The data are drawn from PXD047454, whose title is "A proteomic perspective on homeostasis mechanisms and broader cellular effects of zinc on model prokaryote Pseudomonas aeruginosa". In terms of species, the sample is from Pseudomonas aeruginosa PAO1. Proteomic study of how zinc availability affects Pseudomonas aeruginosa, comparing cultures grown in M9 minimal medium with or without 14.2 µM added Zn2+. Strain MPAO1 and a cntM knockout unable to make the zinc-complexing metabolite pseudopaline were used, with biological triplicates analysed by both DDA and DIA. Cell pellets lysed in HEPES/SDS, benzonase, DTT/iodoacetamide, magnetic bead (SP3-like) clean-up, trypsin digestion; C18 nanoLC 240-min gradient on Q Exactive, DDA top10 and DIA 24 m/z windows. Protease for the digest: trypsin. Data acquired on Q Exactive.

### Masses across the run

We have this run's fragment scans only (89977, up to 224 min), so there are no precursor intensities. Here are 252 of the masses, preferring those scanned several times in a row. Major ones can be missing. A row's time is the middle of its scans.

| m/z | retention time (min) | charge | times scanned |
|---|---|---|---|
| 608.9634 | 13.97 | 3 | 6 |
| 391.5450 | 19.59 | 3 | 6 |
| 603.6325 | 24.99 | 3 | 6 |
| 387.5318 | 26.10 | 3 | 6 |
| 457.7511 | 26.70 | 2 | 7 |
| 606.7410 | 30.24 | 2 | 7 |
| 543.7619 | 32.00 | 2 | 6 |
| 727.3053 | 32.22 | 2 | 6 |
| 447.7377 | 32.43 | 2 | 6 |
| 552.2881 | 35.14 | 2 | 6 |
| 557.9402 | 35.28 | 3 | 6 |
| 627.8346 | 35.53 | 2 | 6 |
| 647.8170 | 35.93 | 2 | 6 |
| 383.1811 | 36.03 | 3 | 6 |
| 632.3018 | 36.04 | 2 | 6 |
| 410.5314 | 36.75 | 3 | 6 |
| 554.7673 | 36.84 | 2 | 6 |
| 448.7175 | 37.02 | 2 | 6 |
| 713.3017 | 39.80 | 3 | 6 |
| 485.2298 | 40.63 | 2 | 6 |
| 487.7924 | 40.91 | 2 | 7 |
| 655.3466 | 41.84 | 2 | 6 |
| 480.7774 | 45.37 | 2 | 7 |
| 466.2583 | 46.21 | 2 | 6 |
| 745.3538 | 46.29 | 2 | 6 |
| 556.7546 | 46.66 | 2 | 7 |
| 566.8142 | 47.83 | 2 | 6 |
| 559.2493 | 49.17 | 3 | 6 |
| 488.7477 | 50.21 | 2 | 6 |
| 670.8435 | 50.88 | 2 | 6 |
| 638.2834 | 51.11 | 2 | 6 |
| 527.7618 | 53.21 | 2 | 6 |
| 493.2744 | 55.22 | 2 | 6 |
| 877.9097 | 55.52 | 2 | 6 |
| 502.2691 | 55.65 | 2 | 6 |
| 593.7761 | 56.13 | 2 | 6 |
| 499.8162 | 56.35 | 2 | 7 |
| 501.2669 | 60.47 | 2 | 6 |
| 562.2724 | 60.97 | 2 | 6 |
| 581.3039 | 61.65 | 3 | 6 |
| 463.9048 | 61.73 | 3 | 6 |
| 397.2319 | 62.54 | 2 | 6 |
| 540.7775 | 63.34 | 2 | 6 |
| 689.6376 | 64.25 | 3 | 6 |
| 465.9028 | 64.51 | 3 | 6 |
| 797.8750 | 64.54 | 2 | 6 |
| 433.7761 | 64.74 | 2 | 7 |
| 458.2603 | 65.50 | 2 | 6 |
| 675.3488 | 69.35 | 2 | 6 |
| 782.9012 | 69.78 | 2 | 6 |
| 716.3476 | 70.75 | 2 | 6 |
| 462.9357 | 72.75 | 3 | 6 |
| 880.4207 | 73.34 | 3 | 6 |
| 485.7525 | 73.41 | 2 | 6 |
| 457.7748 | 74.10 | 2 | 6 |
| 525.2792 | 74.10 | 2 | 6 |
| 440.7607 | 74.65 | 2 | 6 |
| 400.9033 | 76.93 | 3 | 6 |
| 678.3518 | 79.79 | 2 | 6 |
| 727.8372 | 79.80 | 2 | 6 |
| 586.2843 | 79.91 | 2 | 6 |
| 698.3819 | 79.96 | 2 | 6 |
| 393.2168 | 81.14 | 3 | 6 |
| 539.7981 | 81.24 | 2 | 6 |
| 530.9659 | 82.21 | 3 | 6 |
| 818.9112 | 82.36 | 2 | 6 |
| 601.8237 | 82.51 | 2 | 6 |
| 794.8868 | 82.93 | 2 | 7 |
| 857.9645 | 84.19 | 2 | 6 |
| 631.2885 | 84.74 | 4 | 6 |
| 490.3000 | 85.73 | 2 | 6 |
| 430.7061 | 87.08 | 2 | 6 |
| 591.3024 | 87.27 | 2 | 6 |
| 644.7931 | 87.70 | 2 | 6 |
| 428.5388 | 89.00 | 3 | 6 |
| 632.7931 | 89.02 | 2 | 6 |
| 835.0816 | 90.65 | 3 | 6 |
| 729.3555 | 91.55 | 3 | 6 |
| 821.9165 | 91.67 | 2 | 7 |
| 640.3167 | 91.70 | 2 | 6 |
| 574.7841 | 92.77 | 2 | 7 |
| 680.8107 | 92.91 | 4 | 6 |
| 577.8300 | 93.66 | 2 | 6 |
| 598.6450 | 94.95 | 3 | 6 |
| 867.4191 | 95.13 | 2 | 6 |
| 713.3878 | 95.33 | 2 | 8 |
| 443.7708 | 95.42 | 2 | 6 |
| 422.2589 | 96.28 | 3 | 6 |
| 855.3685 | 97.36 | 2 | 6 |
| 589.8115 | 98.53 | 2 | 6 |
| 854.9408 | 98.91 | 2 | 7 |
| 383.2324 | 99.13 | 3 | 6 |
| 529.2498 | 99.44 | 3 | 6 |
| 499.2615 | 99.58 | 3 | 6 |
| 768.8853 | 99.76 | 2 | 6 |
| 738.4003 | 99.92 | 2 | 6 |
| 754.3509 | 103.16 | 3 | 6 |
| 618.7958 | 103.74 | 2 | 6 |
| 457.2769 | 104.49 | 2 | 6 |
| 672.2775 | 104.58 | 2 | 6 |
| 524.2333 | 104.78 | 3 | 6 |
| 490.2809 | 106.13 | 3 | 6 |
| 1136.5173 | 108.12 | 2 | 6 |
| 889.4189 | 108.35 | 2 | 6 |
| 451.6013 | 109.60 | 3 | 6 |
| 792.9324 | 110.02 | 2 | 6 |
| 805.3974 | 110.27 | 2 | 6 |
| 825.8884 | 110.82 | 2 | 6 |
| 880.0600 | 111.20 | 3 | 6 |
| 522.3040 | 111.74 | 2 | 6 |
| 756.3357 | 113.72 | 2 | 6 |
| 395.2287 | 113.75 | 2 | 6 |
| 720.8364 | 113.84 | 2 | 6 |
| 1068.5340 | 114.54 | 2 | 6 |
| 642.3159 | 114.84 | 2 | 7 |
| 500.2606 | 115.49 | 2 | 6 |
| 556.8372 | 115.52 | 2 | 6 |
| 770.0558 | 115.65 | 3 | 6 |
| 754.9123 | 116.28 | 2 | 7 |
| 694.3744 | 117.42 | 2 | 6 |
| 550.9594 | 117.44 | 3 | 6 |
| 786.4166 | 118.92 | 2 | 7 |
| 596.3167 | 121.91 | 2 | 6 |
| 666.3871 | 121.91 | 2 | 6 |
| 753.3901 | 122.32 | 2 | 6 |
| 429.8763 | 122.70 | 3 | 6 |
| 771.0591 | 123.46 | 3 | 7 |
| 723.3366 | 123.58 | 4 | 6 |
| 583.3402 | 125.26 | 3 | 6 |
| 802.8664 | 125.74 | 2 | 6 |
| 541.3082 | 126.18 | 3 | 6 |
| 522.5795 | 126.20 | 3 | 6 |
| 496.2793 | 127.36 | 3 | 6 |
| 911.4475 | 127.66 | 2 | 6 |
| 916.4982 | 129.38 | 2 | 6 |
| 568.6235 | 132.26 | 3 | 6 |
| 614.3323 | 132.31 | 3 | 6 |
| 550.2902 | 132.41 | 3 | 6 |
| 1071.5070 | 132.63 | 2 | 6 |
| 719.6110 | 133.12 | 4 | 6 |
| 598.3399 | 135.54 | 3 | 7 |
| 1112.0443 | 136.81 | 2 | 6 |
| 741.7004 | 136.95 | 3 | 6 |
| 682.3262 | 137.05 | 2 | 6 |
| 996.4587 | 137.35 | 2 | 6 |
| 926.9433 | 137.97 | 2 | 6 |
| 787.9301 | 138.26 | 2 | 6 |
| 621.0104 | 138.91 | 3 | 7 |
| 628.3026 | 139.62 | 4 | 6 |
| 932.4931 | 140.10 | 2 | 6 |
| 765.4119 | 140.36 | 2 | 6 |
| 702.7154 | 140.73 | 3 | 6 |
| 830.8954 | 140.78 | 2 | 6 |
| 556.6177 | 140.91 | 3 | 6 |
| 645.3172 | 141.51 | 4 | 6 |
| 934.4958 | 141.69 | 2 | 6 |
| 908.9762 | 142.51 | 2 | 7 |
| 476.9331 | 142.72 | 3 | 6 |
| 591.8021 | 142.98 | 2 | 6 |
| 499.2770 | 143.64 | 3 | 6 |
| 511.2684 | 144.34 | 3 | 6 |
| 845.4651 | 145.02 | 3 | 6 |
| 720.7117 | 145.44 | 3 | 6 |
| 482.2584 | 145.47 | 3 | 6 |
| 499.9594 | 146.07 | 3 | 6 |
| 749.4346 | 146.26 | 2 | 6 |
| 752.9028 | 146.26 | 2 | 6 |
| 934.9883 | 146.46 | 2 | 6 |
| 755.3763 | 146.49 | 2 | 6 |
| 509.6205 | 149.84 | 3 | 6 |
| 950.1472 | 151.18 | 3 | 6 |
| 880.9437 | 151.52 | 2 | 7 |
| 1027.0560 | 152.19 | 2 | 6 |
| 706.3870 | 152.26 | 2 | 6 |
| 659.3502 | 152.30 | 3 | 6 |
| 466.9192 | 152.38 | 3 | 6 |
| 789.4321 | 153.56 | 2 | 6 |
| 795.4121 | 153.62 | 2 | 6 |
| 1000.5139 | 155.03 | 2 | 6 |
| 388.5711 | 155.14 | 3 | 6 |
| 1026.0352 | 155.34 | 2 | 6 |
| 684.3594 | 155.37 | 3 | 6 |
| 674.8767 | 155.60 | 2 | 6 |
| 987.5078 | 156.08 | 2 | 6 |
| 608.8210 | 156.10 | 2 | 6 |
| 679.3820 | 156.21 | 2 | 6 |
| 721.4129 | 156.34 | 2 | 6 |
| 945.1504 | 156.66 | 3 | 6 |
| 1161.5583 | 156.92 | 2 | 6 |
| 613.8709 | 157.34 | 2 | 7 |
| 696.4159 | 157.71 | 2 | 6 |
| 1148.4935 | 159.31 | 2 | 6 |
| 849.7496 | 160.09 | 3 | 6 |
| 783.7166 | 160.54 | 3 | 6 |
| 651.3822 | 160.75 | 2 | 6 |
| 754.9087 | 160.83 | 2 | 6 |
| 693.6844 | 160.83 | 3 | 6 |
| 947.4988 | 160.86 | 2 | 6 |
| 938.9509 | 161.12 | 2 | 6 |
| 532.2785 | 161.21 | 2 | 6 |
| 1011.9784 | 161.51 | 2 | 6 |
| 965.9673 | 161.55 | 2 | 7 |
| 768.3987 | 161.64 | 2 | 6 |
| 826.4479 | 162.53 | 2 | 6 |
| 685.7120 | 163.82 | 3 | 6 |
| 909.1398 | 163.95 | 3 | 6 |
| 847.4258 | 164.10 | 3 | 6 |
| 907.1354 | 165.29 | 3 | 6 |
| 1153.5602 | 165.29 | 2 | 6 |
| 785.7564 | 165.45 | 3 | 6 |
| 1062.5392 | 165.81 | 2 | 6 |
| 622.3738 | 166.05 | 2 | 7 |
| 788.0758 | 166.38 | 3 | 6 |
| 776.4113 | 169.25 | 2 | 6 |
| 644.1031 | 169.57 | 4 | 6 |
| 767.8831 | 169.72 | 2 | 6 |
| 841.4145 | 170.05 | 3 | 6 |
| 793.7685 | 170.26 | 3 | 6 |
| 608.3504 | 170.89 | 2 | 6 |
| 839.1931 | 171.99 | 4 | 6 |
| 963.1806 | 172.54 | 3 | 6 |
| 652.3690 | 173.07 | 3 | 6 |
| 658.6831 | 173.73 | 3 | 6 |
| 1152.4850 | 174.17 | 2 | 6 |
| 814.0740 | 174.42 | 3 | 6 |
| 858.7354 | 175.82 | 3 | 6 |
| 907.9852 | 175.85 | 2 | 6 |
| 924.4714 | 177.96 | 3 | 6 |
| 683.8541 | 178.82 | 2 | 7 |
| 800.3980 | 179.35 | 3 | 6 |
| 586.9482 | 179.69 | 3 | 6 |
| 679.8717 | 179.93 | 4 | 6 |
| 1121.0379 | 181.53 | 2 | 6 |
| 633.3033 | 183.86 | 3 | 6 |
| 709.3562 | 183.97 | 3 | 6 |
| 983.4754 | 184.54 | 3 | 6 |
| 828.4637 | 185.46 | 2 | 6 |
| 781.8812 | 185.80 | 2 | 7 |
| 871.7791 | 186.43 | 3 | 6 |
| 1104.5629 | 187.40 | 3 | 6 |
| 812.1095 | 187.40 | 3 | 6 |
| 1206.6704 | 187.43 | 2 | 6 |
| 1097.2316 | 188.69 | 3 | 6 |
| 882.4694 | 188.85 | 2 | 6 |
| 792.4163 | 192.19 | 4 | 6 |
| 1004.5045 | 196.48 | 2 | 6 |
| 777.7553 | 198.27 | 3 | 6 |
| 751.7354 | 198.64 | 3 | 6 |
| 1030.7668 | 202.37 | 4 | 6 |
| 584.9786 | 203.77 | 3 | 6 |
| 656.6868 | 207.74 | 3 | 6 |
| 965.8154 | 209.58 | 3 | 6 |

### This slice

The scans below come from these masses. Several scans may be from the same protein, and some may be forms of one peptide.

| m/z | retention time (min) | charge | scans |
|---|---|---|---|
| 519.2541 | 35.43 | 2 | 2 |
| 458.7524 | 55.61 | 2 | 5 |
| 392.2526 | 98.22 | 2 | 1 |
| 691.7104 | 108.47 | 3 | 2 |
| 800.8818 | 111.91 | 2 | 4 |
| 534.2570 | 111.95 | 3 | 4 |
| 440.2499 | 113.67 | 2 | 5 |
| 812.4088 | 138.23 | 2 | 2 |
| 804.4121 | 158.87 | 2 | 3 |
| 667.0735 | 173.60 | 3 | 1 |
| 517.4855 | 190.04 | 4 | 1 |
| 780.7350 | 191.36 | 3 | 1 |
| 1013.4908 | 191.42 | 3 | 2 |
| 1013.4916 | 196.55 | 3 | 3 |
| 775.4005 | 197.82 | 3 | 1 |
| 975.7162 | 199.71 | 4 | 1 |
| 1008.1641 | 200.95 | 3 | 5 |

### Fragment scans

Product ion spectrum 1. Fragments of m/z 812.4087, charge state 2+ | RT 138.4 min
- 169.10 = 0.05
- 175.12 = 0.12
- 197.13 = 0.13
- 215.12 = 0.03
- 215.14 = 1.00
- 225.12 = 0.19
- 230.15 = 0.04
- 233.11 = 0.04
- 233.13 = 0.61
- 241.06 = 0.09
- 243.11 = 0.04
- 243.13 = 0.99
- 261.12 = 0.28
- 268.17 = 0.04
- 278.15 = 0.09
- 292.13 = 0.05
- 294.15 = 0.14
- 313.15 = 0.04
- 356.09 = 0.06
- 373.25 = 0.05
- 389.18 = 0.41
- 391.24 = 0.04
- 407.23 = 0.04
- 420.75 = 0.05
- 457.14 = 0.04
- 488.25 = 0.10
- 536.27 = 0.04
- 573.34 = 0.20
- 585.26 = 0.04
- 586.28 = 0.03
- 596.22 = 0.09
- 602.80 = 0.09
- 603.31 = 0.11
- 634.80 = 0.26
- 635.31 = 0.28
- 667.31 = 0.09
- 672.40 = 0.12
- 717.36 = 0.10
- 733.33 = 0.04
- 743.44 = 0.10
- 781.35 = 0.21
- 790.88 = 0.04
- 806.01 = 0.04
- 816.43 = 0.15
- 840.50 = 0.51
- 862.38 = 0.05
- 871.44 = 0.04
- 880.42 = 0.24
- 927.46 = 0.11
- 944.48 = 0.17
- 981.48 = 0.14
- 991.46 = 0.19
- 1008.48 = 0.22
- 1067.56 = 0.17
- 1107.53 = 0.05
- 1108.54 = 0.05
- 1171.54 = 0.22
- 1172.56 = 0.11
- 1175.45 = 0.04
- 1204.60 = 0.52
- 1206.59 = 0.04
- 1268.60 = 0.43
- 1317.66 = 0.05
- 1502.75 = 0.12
Rank 1: ELLPYQVNMEIM[Oxidation]K - 0.95
Protein: Ornithine carbamoyltransferase, catabolic (arcB, P08308)
Assigned peaks:
215.14,a2
225.12,b2-H2O
230.15,y2-CH4SO
233.13,int PY-CO
243.13,b2
261.12,int PY
292.13,int YQ
294.15,y2
389.18,int PYQ
407.23,y3
488.25,int PYQV
536.27,y4
586.28,y9^2+
602.80,y10-CH4SO^2+
603.31,y10-CH4SO^2+ 13C
634.80,y10^2+
635.31,y10^2+ 13C
667.31,y5
717.36,y6-CH4SO
733.33,int PYQVNM
781.35,y6
816.43,y7-CH4SO
880.42,y7
944.48,y8-CH4SO
991.46,y8-NH3
1008.48,y8
1171.54,y9
1204.60,y10-CH4SO
1268.60,y10

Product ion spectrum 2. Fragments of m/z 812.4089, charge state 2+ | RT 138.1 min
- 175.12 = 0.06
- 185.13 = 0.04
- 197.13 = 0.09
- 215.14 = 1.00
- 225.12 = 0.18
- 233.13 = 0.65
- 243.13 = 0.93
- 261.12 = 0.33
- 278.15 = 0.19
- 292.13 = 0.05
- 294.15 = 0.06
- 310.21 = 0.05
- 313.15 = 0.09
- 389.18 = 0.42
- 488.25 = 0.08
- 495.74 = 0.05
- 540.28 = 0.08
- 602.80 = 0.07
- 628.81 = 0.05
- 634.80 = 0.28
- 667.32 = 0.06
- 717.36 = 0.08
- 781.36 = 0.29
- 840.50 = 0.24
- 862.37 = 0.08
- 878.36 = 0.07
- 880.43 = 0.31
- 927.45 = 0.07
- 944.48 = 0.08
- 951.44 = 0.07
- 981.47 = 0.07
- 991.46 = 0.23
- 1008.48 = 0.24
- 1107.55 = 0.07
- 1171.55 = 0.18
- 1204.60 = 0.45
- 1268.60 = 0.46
Same precursor as scan 1 and at about the same time. A modification may sit on another residue here, which would move the fragments between the two sites. Recurring here: that scan's b2, y5, y6, y7, y8, y9, y10 and y10^2+.
Rank 1: ELLPYQVNM[Oxidation]EIMK - 0.65 / ELLPYQVNMEIM[Oxidation]K - 0.30
Protein: Ornithine carbamoyltransferase, catabolic (arcB, P08308)
Assigned peaks (top candidate):
215.14,a2
225.12,b2-H2O
243.13,b2
261.12,y2-NH3
278.15,y2
292.13,int YQ
389.18,int PYQ
488.25,int PYQV
495.74,y8-H2O^2+
634.80,y10^2+
667.32,y5
717.36,y6-CH4SO
781.36,y6
880.43,y7
944.48,y8-CH4SO
991.46,y8-NH3
1008.48,y8
1107.55,y9-CH4SO
1171.55,y9
1204.60,y10-CH4SO
1268.60,y10

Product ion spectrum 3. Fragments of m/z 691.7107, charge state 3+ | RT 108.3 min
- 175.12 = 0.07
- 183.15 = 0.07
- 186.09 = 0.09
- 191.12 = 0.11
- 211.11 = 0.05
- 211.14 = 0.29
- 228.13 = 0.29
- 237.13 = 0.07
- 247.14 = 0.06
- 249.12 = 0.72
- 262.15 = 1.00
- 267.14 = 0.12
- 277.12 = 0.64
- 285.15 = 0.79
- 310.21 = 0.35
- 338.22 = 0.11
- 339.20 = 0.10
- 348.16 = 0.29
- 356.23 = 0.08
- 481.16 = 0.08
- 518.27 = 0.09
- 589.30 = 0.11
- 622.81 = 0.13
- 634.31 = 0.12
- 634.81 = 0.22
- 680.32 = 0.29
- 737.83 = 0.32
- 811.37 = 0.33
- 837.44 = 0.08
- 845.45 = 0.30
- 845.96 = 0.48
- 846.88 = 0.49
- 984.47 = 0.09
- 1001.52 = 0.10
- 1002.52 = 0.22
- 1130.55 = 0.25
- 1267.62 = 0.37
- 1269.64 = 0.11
Rank 1: LNGVPLVIHEQNAVAGTANR - 0.90
Protein: UDP-N-acetylglucosamine--N-acetylmuramyl-(pentapeptide) pyrophosphoryl-undecaprenol N-acetylglucosamine transferase (murG, Q9HW01)
Assigned peaks:
175.12,y1
211.11,b2-NH3
228.13,b2
267.14,b3-H2O
285.15,b3
310.21,int VPL
518.27,y5
589.30,y6
634.31,y12^2+
845.45,y16^2+
845.96,y16^2+ 13C
1001.52,y10
1130.55,y11

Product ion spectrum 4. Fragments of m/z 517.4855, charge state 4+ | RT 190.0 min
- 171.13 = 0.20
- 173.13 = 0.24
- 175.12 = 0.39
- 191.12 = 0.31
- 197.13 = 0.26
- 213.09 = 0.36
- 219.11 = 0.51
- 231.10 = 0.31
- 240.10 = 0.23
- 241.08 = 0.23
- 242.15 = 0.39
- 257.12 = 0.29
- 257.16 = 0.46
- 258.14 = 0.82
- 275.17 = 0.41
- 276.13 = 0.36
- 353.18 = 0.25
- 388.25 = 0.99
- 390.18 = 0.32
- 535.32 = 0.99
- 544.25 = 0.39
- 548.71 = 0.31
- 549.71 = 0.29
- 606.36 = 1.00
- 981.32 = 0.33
Rank 1: not identified

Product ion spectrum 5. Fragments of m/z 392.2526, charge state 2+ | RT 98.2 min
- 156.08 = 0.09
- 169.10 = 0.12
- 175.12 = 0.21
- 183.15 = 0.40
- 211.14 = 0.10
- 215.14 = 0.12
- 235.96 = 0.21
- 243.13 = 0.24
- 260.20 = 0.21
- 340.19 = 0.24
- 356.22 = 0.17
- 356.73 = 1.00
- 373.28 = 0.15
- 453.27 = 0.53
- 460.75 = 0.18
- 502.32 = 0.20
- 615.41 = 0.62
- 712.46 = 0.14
Rank 1: APLELLK - 0.99
Protein: UDP-N-acetylglucosamine--N-acetylmuramyl-(pentapeptide) pyrophosphoryl-undecaprenol N-acetylglucosamine transferase (murG, Q9HW01)
Assigned peaks:
169.10,b2
183.15,int PL-CO
211.14,int PL
215.14,int LE-CO
243.13,int LE
260.20,y2
340.19,int PLE
356.22,int LEL
356.73,y6^2+
373.28,y3
453.27,int PLEL
502.32,y4
615.41,y5
712.46,y6

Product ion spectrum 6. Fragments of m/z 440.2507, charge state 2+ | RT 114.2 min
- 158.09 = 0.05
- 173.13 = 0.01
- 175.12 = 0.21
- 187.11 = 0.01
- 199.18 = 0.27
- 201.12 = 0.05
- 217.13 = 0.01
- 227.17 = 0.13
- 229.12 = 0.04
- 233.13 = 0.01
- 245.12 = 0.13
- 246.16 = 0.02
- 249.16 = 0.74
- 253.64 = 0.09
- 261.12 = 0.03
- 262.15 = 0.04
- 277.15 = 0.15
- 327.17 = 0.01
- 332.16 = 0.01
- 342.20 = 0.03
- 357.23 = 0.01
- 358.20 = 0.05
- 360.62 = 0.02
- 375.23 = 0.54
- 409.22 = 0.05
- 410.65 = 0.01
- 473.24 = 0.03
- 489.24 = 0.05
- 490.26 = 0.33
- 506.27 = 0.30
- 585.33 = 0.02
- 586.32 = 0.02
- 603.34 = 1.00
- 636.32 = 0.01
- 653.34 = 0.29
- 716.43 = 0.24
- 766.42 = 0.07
Rank 1: YLLDLSR - 0.99
Protein: Ornithine carbamoyltransferase, catabolic (arcB, P08308)
Assigned peaks:
158.09,y1-NH3
173.13,int LS-CO
175.12,y1
199.18,int LL-CO
201.12,int LS
227.17,int LL
229.12,int LD
245.12,y2-NH3
249.16,a2
262.15,y2
277.15,b2
342.20,int LLD
357.23,y3-H2O
358.20,y3-NH3
375.23,y3
473.24,y4-NH3
490.26,y4
585.33,y5-H2O
586.32,y5-NH3
603.34,y5
716.43,y6

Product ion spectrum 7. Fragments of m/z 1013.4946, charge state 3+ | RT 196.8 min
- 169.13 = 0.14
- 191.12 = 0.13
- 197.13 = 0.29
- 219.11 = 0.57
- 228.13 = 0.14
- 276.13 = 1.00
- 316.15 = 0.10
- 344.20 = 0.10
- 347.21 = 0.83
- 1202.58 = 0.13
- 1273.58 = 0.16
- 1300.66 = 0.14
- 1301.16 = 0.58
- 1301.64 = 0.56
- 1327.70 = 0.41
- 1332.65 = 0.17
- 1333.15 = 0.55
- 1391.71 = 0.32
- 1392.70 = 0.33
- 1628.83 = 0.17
Rank 1: FAGVPVFNGLTDEYHPTQM[Oxidation]LADVLTMR - 0.45 / FAGVPVFNGLTDEYHPTQMLADVLTM[Oxidation]R - 0.15
Protein: Ornithine carbamoyltransferase, catabolic (arcB, P08308), if the peptide is right
Assigned peaks (top candidate):
191.12,a2
219.11,b2
228.13,int AGV
276.13,b3
344.20,int PVF
1327.70,y12-CH4SO
1332.65,y23^2+
1391.71,y12

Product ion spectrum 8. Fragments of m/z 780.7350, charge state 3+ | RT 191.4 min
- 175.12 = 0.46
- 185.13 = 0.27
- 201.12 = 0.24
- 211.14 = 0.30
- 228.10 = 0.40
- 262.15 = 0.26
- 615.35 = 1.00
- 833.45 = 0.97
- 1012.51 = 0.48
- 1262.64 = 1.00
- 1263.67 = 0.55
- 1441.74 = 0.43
Rank 1: STGAAELAAQLSEVLM[Oxidation]HPETLR - 0.60
Protein: UDP-N-acetylglucosamine--N-acetylmuramyl-(pentapeptide) pyrophosphoryl-undecaprenol N-acetylglucosamine transferase (murG, Q9HW01), if the peptide is right
Assigned peaks:
175.12,y1
185.13,int LA
201.12,int LS
228.10,b3-H2O
615.35,y5
1012.51,y8
1263.67,y11-CH4SO
1441.74,b15

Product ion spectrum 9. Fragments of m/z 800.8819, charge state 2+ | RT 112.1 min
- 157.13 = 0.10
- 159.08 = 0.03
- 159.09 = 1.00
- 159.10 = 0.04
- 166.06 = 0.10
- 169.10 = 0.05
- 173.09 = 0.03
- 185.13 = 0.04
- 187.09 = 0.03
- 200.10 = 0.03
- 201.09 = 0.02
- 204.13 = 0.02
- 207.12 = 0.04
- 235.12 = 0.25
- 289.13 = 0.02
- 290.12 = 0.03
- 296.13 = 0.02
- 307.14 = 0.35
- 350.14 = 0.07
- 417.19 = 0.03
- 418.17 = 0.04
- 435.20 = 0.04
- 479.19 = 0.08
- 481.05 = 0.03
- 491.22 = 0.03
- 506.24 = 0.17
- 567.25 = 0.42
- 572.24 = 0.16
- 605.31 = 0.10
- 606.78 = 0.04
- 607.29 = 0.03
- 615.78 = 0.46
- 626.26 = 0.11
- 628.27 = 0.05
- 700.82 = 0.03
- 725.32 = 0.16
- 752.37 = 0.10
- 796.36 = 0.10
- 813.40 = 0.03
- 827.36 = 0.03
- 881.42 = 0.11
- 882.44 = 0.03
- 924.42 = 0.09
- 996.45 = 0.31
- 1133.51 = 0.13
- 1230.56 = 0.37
Rank 1: ALWPHDEFVAQC[Carbamidomethyl]K - 0.99
Protein: Ornithine carbamoyltransferase, catabolic (arcB, P08308)
Assigned peaks:
157.13,a2
159.09,Imm-W
185.13,b2
200.10,int AQ
207.12,int PH-CO
235.12,int PH
289.13,y2-H2O
290.12,y2-NH3
307.14,y2
350.14,int PHD
417.19,y3-H2O
418.17,y3-NH3
435.20,y3
479.19,int PHDE
491.22,int DEFV
506.24,y4
567.25,y9^2+
605.31,y5
606.78,y10-H2O^2+
615.78,y10^2+
626.26,int PHDEF
725.32,int PHDEFV
752.37,y6
881.42,y7
996.45,b8
1230.56,y10

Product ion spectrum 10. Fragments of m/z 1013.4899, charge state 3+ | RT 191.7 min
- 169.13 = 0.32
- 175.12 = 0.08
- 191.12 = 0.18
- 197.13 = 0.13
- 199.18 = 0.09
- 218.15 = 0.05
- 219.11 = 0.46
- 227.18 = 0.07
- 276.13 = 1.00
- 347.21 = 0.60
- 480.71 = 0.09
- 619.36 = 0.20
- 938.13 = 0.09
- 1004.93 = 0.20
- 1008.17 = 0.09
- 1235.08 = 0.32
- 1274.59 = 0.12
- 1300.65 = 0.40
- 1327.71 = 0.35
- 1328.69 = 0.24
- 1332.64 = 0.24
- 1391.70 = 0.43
Rank 1: FAGVPVFNGLTDEYHPTQM[Oxidation]LADVLTMR - 0.60
Protein: Ornithine carbamoyltransferase, catabolic (arcB, P08308), if the peptide is right
Assigned peaks:
169.13,int VP-CO
175.12,y1
191.12,a2
197.13,int VP
219.11,b2
276.13,b3
619.36,y5
1300.65,y23-CH4SO^2+
1327.71,y12-CH4SO
1332.64,y23^2+
1391.70,y12

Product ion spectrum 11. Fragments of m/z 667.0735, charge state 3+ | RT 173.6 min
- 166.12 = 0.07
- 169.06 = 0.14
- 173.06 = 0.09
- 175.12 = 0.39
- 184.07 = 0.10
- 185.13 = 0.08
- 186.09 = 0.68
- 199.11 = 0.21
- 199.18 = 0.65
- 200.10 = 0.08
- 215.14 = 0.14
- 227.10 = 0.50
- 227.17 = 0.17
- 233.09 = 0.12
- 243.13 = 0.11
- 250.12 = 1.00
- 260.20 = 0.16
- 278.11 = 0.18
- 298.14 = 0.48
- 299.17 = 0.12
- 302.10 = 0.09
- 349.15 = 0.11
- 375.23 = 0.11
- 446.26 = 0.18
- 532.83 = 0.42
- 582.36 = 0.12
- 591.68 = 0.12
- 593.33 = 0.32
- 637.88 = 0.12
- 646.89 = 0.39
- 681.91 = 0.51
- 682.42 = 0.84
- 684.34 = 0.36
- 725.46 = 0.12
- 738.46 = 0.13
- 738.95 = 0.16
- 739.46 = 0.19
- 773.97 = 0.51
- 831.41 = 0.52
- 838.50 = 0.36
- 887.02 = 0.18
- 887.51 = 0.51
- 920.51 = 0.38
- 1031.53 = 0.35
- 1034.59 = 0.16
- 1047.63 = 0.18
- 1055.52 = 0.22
Rank 1: LLPEALAQVPLEIRPAIR - 0.90
Protein: UDP-N-acetylglucosamine--N-acetylmuramyl-(pentapeptide) pyrophosphoryl-undecaprenol N-acetylglucosamine transferase (murG, Q9HW01)
Assigned peaks:
175.12,y1
199.18,a2
227.17,b2
298.14,int PEA
299.17,int AQV
532.83,y9^2+
582.36,y10^2+
591.68,y16^3+
637.88,y11-NH3^2+
681.91,y12^2+
682.42,y12^2+ 13C
738.46,y13^2+
773.97,y14^2+
838.50,y15^2+
887.02,y16^2+
1047.63,y9-NH3

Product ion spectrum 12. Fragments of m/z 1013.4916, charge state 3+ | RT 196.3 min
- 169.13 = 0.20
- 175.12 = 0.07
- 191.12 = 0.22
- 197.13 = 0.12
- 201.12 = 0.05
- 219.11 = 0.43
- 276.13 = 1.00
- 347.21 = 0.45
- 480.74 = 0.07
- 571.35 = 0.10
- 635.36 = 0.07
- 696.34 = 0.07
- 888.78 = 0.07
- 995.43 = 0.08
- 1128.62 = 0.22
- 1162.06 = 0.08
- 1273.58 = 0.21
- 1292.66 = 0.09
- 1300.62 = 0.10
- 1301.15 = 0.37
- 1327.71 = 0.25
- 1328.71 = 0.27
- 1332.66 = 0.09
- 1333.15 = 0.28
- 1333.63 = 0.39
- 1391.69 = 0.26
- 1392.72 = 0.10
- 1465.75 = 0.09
Rank 1: FAGVPVFNGLTDEYHPTQMLADVLTM[Oxidation]R - 0.40 / FAGVPVFNGLTDEYHPTQM[Oxidation]LADVLTMR - 0.20
Protein: Ornithine carbamoyltransferase, catabolic (arcB, P08308), if the peptide is right
Assigned peaks (top candidate):
175.12,y1
191.12,a2
219.11,b2
276.13,b3
635.36,y5
1327.71,y12-CH4SO
1328.71,y12-CH4SO 13C
1391.69,y12

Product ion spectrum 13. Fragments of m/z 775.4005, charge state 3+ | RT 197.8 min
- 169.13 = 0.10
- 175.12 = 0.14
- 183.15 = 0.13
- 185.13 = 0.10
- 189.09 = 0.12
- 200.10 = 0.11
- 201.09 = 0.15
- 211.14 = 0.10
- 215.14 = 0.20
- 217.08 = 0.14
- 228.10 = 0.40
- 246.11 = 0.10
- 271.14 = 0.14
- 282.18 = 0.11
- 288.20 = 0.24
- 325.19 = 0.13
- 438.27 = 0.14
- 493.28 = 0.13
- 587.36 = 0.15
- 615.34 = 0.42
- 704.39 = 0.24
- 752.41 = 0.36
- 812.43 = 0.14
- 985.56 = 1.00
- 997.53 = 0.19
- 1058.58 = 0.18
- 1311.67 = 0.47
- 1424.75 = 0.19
Rank 1: STGAAELAAQLSEVLMHPETLR - 0.90
Protein: UDP-N-acetylglucosamine--N-acetylmuramyl-(pentapeptide) pyrophosphoryl-undecaprenol N-acetylglucosamine transferase (murG, Q9HW01)
Assigned peaks:
175.12,y1
185.13,int LA
189.09,b2
200.10,int AQ
201.09,int AE
215.14,int TL
217.08,int SE
228.10,b3-H2O
246.11,b3
271.14,int AAQ
288.20,y2
615.34,y5
752.41,y6
812.43,y14^2+
1311.67,y11
1424.75,y12

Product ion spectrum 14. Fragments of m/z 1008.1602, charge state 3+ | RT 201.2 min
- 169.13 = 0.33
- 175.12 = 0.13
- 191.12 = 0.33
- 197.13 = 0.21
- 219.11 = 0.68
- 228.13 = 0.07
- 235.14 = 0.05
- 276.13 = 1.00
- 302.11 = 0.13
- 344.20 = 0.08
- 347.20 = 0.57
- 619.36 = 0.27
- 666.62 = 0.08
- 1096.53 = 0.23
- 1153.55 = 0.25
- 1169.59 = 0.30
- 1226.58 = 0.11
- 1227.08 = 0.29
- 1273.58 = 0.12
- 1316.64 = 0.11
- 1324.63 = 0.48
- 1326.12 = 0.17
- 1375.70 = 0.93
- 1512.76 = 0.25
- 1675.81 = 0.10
Rank 1: FAGVPVFNGLTDEYHPTQMLADVLTMR - 0.90
Protein: Ornithine carbamoyltransferase, catabolic (arcB, P08308)
Assigned peaks:
169.13,int VP-CO
175.12,y1
191.12,a2
197.13,int VP
219.11,b2
228.13,int AGV
276.13,b3
344.20,int PVF
619.36,y5
1226.58,y21^2+
1227.08,y21^2+ 13C
1324.63,y23^2+
1375.70,y12
1512.76,y13
1675.81,y14

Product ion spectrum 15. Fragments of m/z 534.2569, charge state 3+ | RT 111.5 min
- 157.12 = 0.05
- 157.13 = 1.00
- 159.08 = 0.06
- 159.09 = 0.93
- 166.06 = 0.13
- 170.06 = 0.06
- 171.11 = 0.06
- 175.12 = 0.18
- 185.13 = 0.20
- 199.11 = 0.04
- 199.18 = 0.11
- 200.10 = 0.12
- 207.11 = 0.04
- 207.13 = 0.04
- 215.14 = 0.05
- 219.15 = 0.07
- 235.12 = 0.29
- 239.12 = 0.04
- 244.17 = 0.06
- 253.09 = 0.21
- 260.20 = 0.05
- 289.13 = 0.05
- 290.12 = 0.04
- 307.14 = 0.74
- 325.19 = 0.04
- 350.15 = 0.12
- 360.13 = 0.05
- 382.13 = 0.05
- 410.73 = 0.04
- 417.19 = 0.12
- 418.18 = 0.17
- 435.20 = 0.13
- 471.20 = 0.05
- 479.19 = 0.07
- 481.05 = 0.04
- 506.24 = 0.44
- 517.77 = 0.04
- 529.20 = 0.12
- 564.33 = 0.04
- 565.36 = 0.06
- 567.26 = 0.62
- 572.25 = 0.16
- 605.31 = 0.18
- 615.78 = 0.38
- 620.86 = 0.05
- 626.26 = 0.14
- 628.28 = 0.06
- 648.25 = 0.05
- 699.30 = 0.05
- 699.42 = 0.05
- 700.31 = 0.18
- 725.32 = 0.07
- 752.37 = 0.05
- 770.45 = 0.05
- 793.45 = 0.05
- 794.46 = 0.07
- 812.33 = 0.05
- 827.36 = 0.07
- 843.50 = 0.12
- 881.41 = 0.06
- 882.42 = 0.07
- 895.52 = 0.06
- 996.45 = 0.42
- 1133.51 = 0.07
The same neutral mass as scan 9, in a different charge state. Shared peaks include scan 9's b8, y2, y3, y4, y6, y7, y9^2+ and y10^2+.
Rank 1: ALWPHDEFVAQC[Carbamidomethyl]K - 0.99
Protein: Ornithine carbamoyltransferase, catabolic (arcB, P08308)
Assigned peaks:
157.13,a2
159.09,Imm-W
171.11,int VA
185.13,b2
200.10,int AQ
235.12,int PH
253.09,int HD
289.13,y2-H2O
290.12,y2-NH3
307.14,y2
350.15,int PHD
360.13,int AQC[Carbamidomethyl]
382.13,int HDE
417.19,y3-H2O
418.18,y3-NH3
435.20,y3
506.24,y4
529.20,int HDEF
567.26,y9^2+
605.31,b5
615.78,y10^2+
626.26,int PHDEF
700.31,y11-NH3^2+
725.32,int PHDEFV
752.37,y6
881.41,y7
996.45,b8
1133.51,y9

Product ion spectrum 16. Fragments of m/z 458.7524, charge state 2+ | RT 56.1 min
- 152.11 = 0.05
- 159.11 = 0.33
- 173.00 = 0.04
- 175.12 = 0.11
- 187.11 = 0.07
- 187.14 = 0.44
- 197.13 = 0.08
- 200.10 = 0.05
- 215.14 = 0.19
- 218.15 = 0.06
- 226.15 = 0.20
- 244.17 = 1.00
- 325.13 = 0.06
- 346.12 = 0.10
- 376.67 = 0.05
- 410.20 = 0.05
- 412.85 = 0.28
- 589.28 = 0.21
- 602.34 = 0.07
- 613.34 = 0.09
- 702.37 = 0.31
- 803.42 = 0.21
Rank 1: LTLTEDPK - 0.99
Protein: Ornithine carbamoyltransferase, catabolic (arcB, P08308)
Assigned peaks:
187.14,a2
197.13,b2-H2O
215.14,b2
226.15,y2-H2O
244.17,y2
346.12,int TED
589.28,y5
702.37,y6
803.42,y7

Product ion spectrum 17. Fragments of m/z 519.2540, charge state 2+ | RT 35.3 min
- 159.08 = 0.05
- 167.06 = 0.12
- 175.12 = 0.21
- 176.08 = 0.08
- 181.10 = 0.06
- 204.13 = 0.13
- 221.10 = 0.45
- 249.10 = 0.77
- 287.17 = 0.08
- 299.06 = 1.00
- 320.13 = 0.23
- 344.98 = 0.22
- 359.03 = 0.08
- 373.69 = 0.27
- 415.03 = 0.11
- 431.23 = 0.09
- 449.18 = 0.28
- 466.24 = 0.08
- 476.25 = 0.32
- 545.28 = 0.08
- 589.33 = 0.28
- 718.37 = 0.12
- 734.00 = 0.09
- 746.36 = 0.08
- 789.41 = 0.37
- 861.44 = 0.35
Rank 1: [Gln->pyro-Glu]-QHAEITAER - 0.99
Protein: UDP-N-acetylglucosamine--N-acetylmuramyl-(pentapeptide) pyrophosphoryl-undecaprenol N-acetylglucosamine transferase (murG, Q9HW01)
Assigned peaks:
175.12,y1
221.10,a2
249.10,b2
320.13,b3
449.18,b4
476.25,y4
589.33,y5
718.37,y6
789.41,y7

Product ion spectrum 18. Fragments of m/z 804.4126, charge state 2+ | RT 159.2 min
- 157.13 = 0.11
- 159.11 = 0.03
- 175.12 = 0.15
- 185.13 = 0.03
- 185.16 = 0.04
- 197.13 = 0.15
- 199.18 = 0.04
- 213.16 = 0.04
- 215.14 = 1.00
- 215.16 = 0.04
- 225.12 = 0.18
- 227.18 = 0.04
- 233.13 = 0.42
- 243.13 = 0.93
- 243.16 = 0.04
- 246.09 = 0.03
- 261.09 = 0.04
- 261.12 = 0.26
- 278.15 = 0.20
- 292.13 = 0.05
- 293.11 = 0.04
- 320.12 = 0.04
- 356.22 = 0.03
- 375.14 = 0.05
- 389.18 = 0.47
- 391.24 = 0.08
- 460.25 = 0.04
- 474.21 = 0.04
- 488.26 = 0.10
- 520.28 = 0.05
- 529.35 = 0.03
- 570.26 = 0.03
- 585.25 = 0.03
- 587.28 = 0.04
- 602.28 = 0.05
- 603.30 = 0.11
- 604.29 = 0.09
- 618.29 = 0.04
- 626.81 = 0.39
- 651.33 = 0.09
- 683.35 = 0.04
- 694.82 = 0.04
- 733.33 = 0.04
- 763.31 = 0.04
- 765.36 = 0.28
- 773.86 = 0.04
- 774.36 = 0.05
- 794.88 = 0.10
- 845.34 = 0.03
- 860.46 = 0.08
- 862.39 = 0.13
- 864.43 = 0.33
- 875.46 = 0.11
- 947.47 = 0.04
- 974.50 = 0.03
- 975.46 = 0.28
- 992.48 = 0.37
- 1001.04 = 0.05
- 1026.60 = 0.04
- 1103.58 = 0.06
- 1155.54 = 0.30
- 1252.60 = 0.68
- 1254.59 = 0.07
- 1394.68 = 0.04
Against scan 1, the neutral mass is about 15.99 Da lighter. Recurring here: scan 1's b2. Moved by the same mass: that scan's y2 to 278.15, y3 to 391.24, y4 to 520.28, y5 to 651.33, y6 to 765.36.
Rank 1: ELLPYQVNMEIMK - 0.99
Protein: Ornithine carbamoyltransferase, catabolic (arcB, P08308)
Assigned peaks:
199.18,int LL-CO
215.14,a2
225.12,b2-H2O
227.18,int LL
243.13,b2
246.09,int NM
261.12,y2-NH3
278.15,y2
292.13,int YQ
356.22,b3
375.14,int NME
389.18,int PYQ
391.24,y3
520.28,y4
618.29,y10-NH3^2+
626.81,y10^2+
651.33,y5
683.35,y11^2+
733.33,int PYQVNM
765.36,y6
864.43,y7
975.46,y8-NH3
992.48,y8
1155.54,y9
1252.60,y10

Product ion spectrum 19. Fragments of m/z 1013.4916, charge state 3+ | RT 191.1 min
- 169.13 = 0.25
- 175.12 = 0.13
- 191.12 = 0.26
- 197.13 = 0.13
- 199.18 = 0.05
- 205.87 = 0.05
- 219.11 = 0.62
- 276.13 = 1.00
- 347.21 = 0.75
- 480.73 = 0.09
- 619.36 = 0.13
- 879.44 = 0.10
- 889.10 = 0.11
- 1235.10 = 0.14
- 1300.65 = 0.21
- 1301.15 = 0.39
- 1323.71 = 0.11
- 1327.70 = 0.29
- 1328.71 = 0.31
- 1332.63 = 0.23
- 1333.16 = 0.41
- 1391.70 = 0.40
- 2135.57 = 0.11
Relative to scan 14, this peptide measures about 15.99 Da heavier. The peaks in common include that scan's b2, b3, y1 and y5. Shifted by that mass, divided by the ion's charge: scan 14's y12 to 1391.70, y23^2+ to 1332.63.
Rank 1: FAGVPVFNGLTDEYHPTQM[Oxidation]LADVLTMR - 0.60
Protein: Ornithine carbamoyltransferase, catabolic (arcB, P08308), if the peptide is right
Assigned peaks:
169.13,int VP-CO
175.12,y1
191.12,a2
197.13,int VP
219.11,b2
276.13,b3
619.36,y5
1300.65,y23-CH4SO^2+
1301.15,y23-CH4SO^2+ 13C
1327.70,y12-CH4SO
1328.71,y12-CH4SO 13C
1332.63,y23^2+
1391.70,y12

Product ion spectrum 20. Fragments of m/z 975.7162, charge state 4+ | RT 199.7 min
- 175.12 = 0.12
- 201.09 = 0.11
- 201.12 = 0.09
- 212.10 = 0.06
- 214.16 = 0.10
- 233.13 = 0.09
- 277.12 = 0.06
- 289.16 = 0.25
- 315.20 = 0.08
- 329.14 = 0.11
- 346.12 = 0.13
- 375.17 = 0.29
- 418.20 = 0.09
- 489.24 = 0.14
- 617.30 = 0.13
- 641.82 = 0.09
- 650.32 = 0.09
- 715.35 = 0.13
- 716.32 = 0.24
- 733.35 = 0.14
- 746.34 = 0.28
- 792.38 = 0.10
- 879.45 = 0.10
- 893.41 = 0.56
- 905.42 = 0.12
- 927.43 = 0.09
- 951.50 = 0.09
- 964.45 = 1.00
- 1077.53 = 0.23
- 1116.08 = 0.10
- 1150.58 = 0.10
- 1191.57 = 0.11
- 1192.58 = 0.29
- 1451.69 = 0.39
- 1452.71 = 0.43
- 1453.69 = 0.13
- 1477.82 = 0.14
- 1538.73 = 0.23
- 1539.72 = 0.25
Rank 1: QIAEQYPNLANGIEVTEDVFESPYNIAFEQAENR at M+1 - 0.85
Protein: Ornithine carbamoyltransferase, catabolic (arcB, P08308)
Assigned peaks:
175.12,y1
201.09,int AE
201.12,int VT
212.10,int PN
214.16,a2
277.12,int FE
289.16,y2
329.14,int AEQ
346.12,int TED
375.17,int YPN
418.20,y3
489.24,y4
617.30,y5
715.35,b6-H2O
716.32,b6-NH3
733.35,b6
746.34,y6
893.41,y7
964.45,y8
1077.53,y9
1191.57,y10
1192.58,y10 13C
1451.69,y12
1538.73,y13
1539.72,y13 13C

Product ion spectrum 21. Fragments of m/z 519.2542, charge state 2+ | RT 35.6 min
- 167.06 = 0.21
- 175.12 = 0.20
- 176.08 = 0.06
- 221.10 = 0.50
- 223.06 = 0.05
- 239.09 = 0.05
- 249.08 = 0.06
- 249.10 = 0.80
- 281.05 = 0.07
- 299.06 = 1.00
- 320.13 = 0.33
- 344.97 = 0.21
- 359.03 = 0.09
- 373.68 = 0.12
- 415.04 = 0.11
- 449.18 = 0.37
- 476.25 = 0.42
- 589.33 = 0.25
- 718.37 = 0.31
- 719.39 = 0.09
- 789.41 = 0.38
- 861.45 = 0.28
The same precursor as scan 17 and at about the same time. Recurring here: scan 17's b2, b3, b4, y1, y4, y5, y6 and y7.
Rank 1: [Gln->pyro-Glu]-QHAEITAER - 0.99
Protein: UDP-N-acetylglucosamine--N-acetylmuramyl-(pentapeptide) pyrophosphoryl-undecaprenol N-acetylglucosamine transferase (murG, Q9HW01)
Assigned peaks:
175.12,y1
221.10,a2
249.10,b2
320.13,b3
449.18,b4
476.25,y4
589.33,y5
718.37,y6
789.41,y7

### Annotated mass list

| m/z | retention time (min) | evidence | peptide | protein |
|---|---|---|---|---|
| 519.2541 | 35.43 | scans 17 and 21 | [Gln->pyro-Glu]-QHAEITAER | murG |
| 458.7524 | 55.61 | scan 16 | LTLTEDPK | arcB |
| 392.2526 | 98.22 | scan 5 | APLELLK | murG |
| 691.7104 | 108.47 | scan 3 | LNGVPLVIHEQNAVAGTANR | murG |
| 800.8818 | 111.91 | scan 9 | ALWPHDEFVAQC[Carbamidomethyl]K | arcB |
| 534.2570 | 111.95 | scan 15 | ALWPHDEFVAQC[Carbamidomethyl]K | arcB |
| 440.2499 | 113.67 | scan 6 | YLLDLSR | arcB |
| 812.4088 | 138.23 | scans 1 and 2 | ELLPYQVNMEIM[Oxidation]K | arcB |
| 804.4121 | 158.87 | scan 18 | ELLPYQVNMEIMK | arcB |
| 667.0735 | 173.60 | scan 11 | LLPEALAQVPLEIRPAIR | murG |
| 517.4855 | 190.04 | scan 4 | unlabelled | - |
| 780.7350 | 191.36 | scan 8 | STGAAELAAQLSEVLM[Oxidation]HPETLR (uncertain) | murG, if the peptide is right |
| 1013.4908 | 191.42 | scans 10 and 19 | FAGVPVFNGLTDEYHPTQM[Oxidation]LADVLTMR (uncertain) | arcB, if the peptide is right |
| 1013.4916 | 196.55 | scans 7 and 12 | FAGVPVFNGLTDEYHPTQM[Oxidation]LADVLTMR (only a guess) | arcB, if the peptide is right |
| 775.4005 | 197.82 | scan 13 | STGAAELAAQLSEVLMHPETLR | murG |
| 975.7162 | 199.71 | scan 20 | QIAEQYPNLANGIEVTEDVFESPYNIAFEQAENR at M+1 | arcB |
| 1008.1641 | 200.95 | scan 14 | FAGVPVFNGLTDEYHPTQMLADVLTMR | arcB |

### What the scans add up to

- Scans 1, 2, 6, 9, 14, 15, 16, 18 and 20: 6 peptides of Ornithine carbamoyltransferase, catabolic (arcB, P08308). These scans cover residues 23-29, 121-147, 191-203, 213-220, 250-262 and 288-321 of its 336 residues. Scans 7, 10, 12 and 19 may belong here too.
- Scans 3, 5, 11, 13, 17 and 21: 5 peptides of UDP-N-acetylglucosamine--N-acetylmuramyl-(pentapeptide) pyrophosphoryl-undecaprenol N-acetylglucosamine transferase (murG, Q9HW01). These scans cover residues 73-79, 113-132, 198-215, 221-229 and 308-329 of its 357 residues. Scan 8 may belong here too.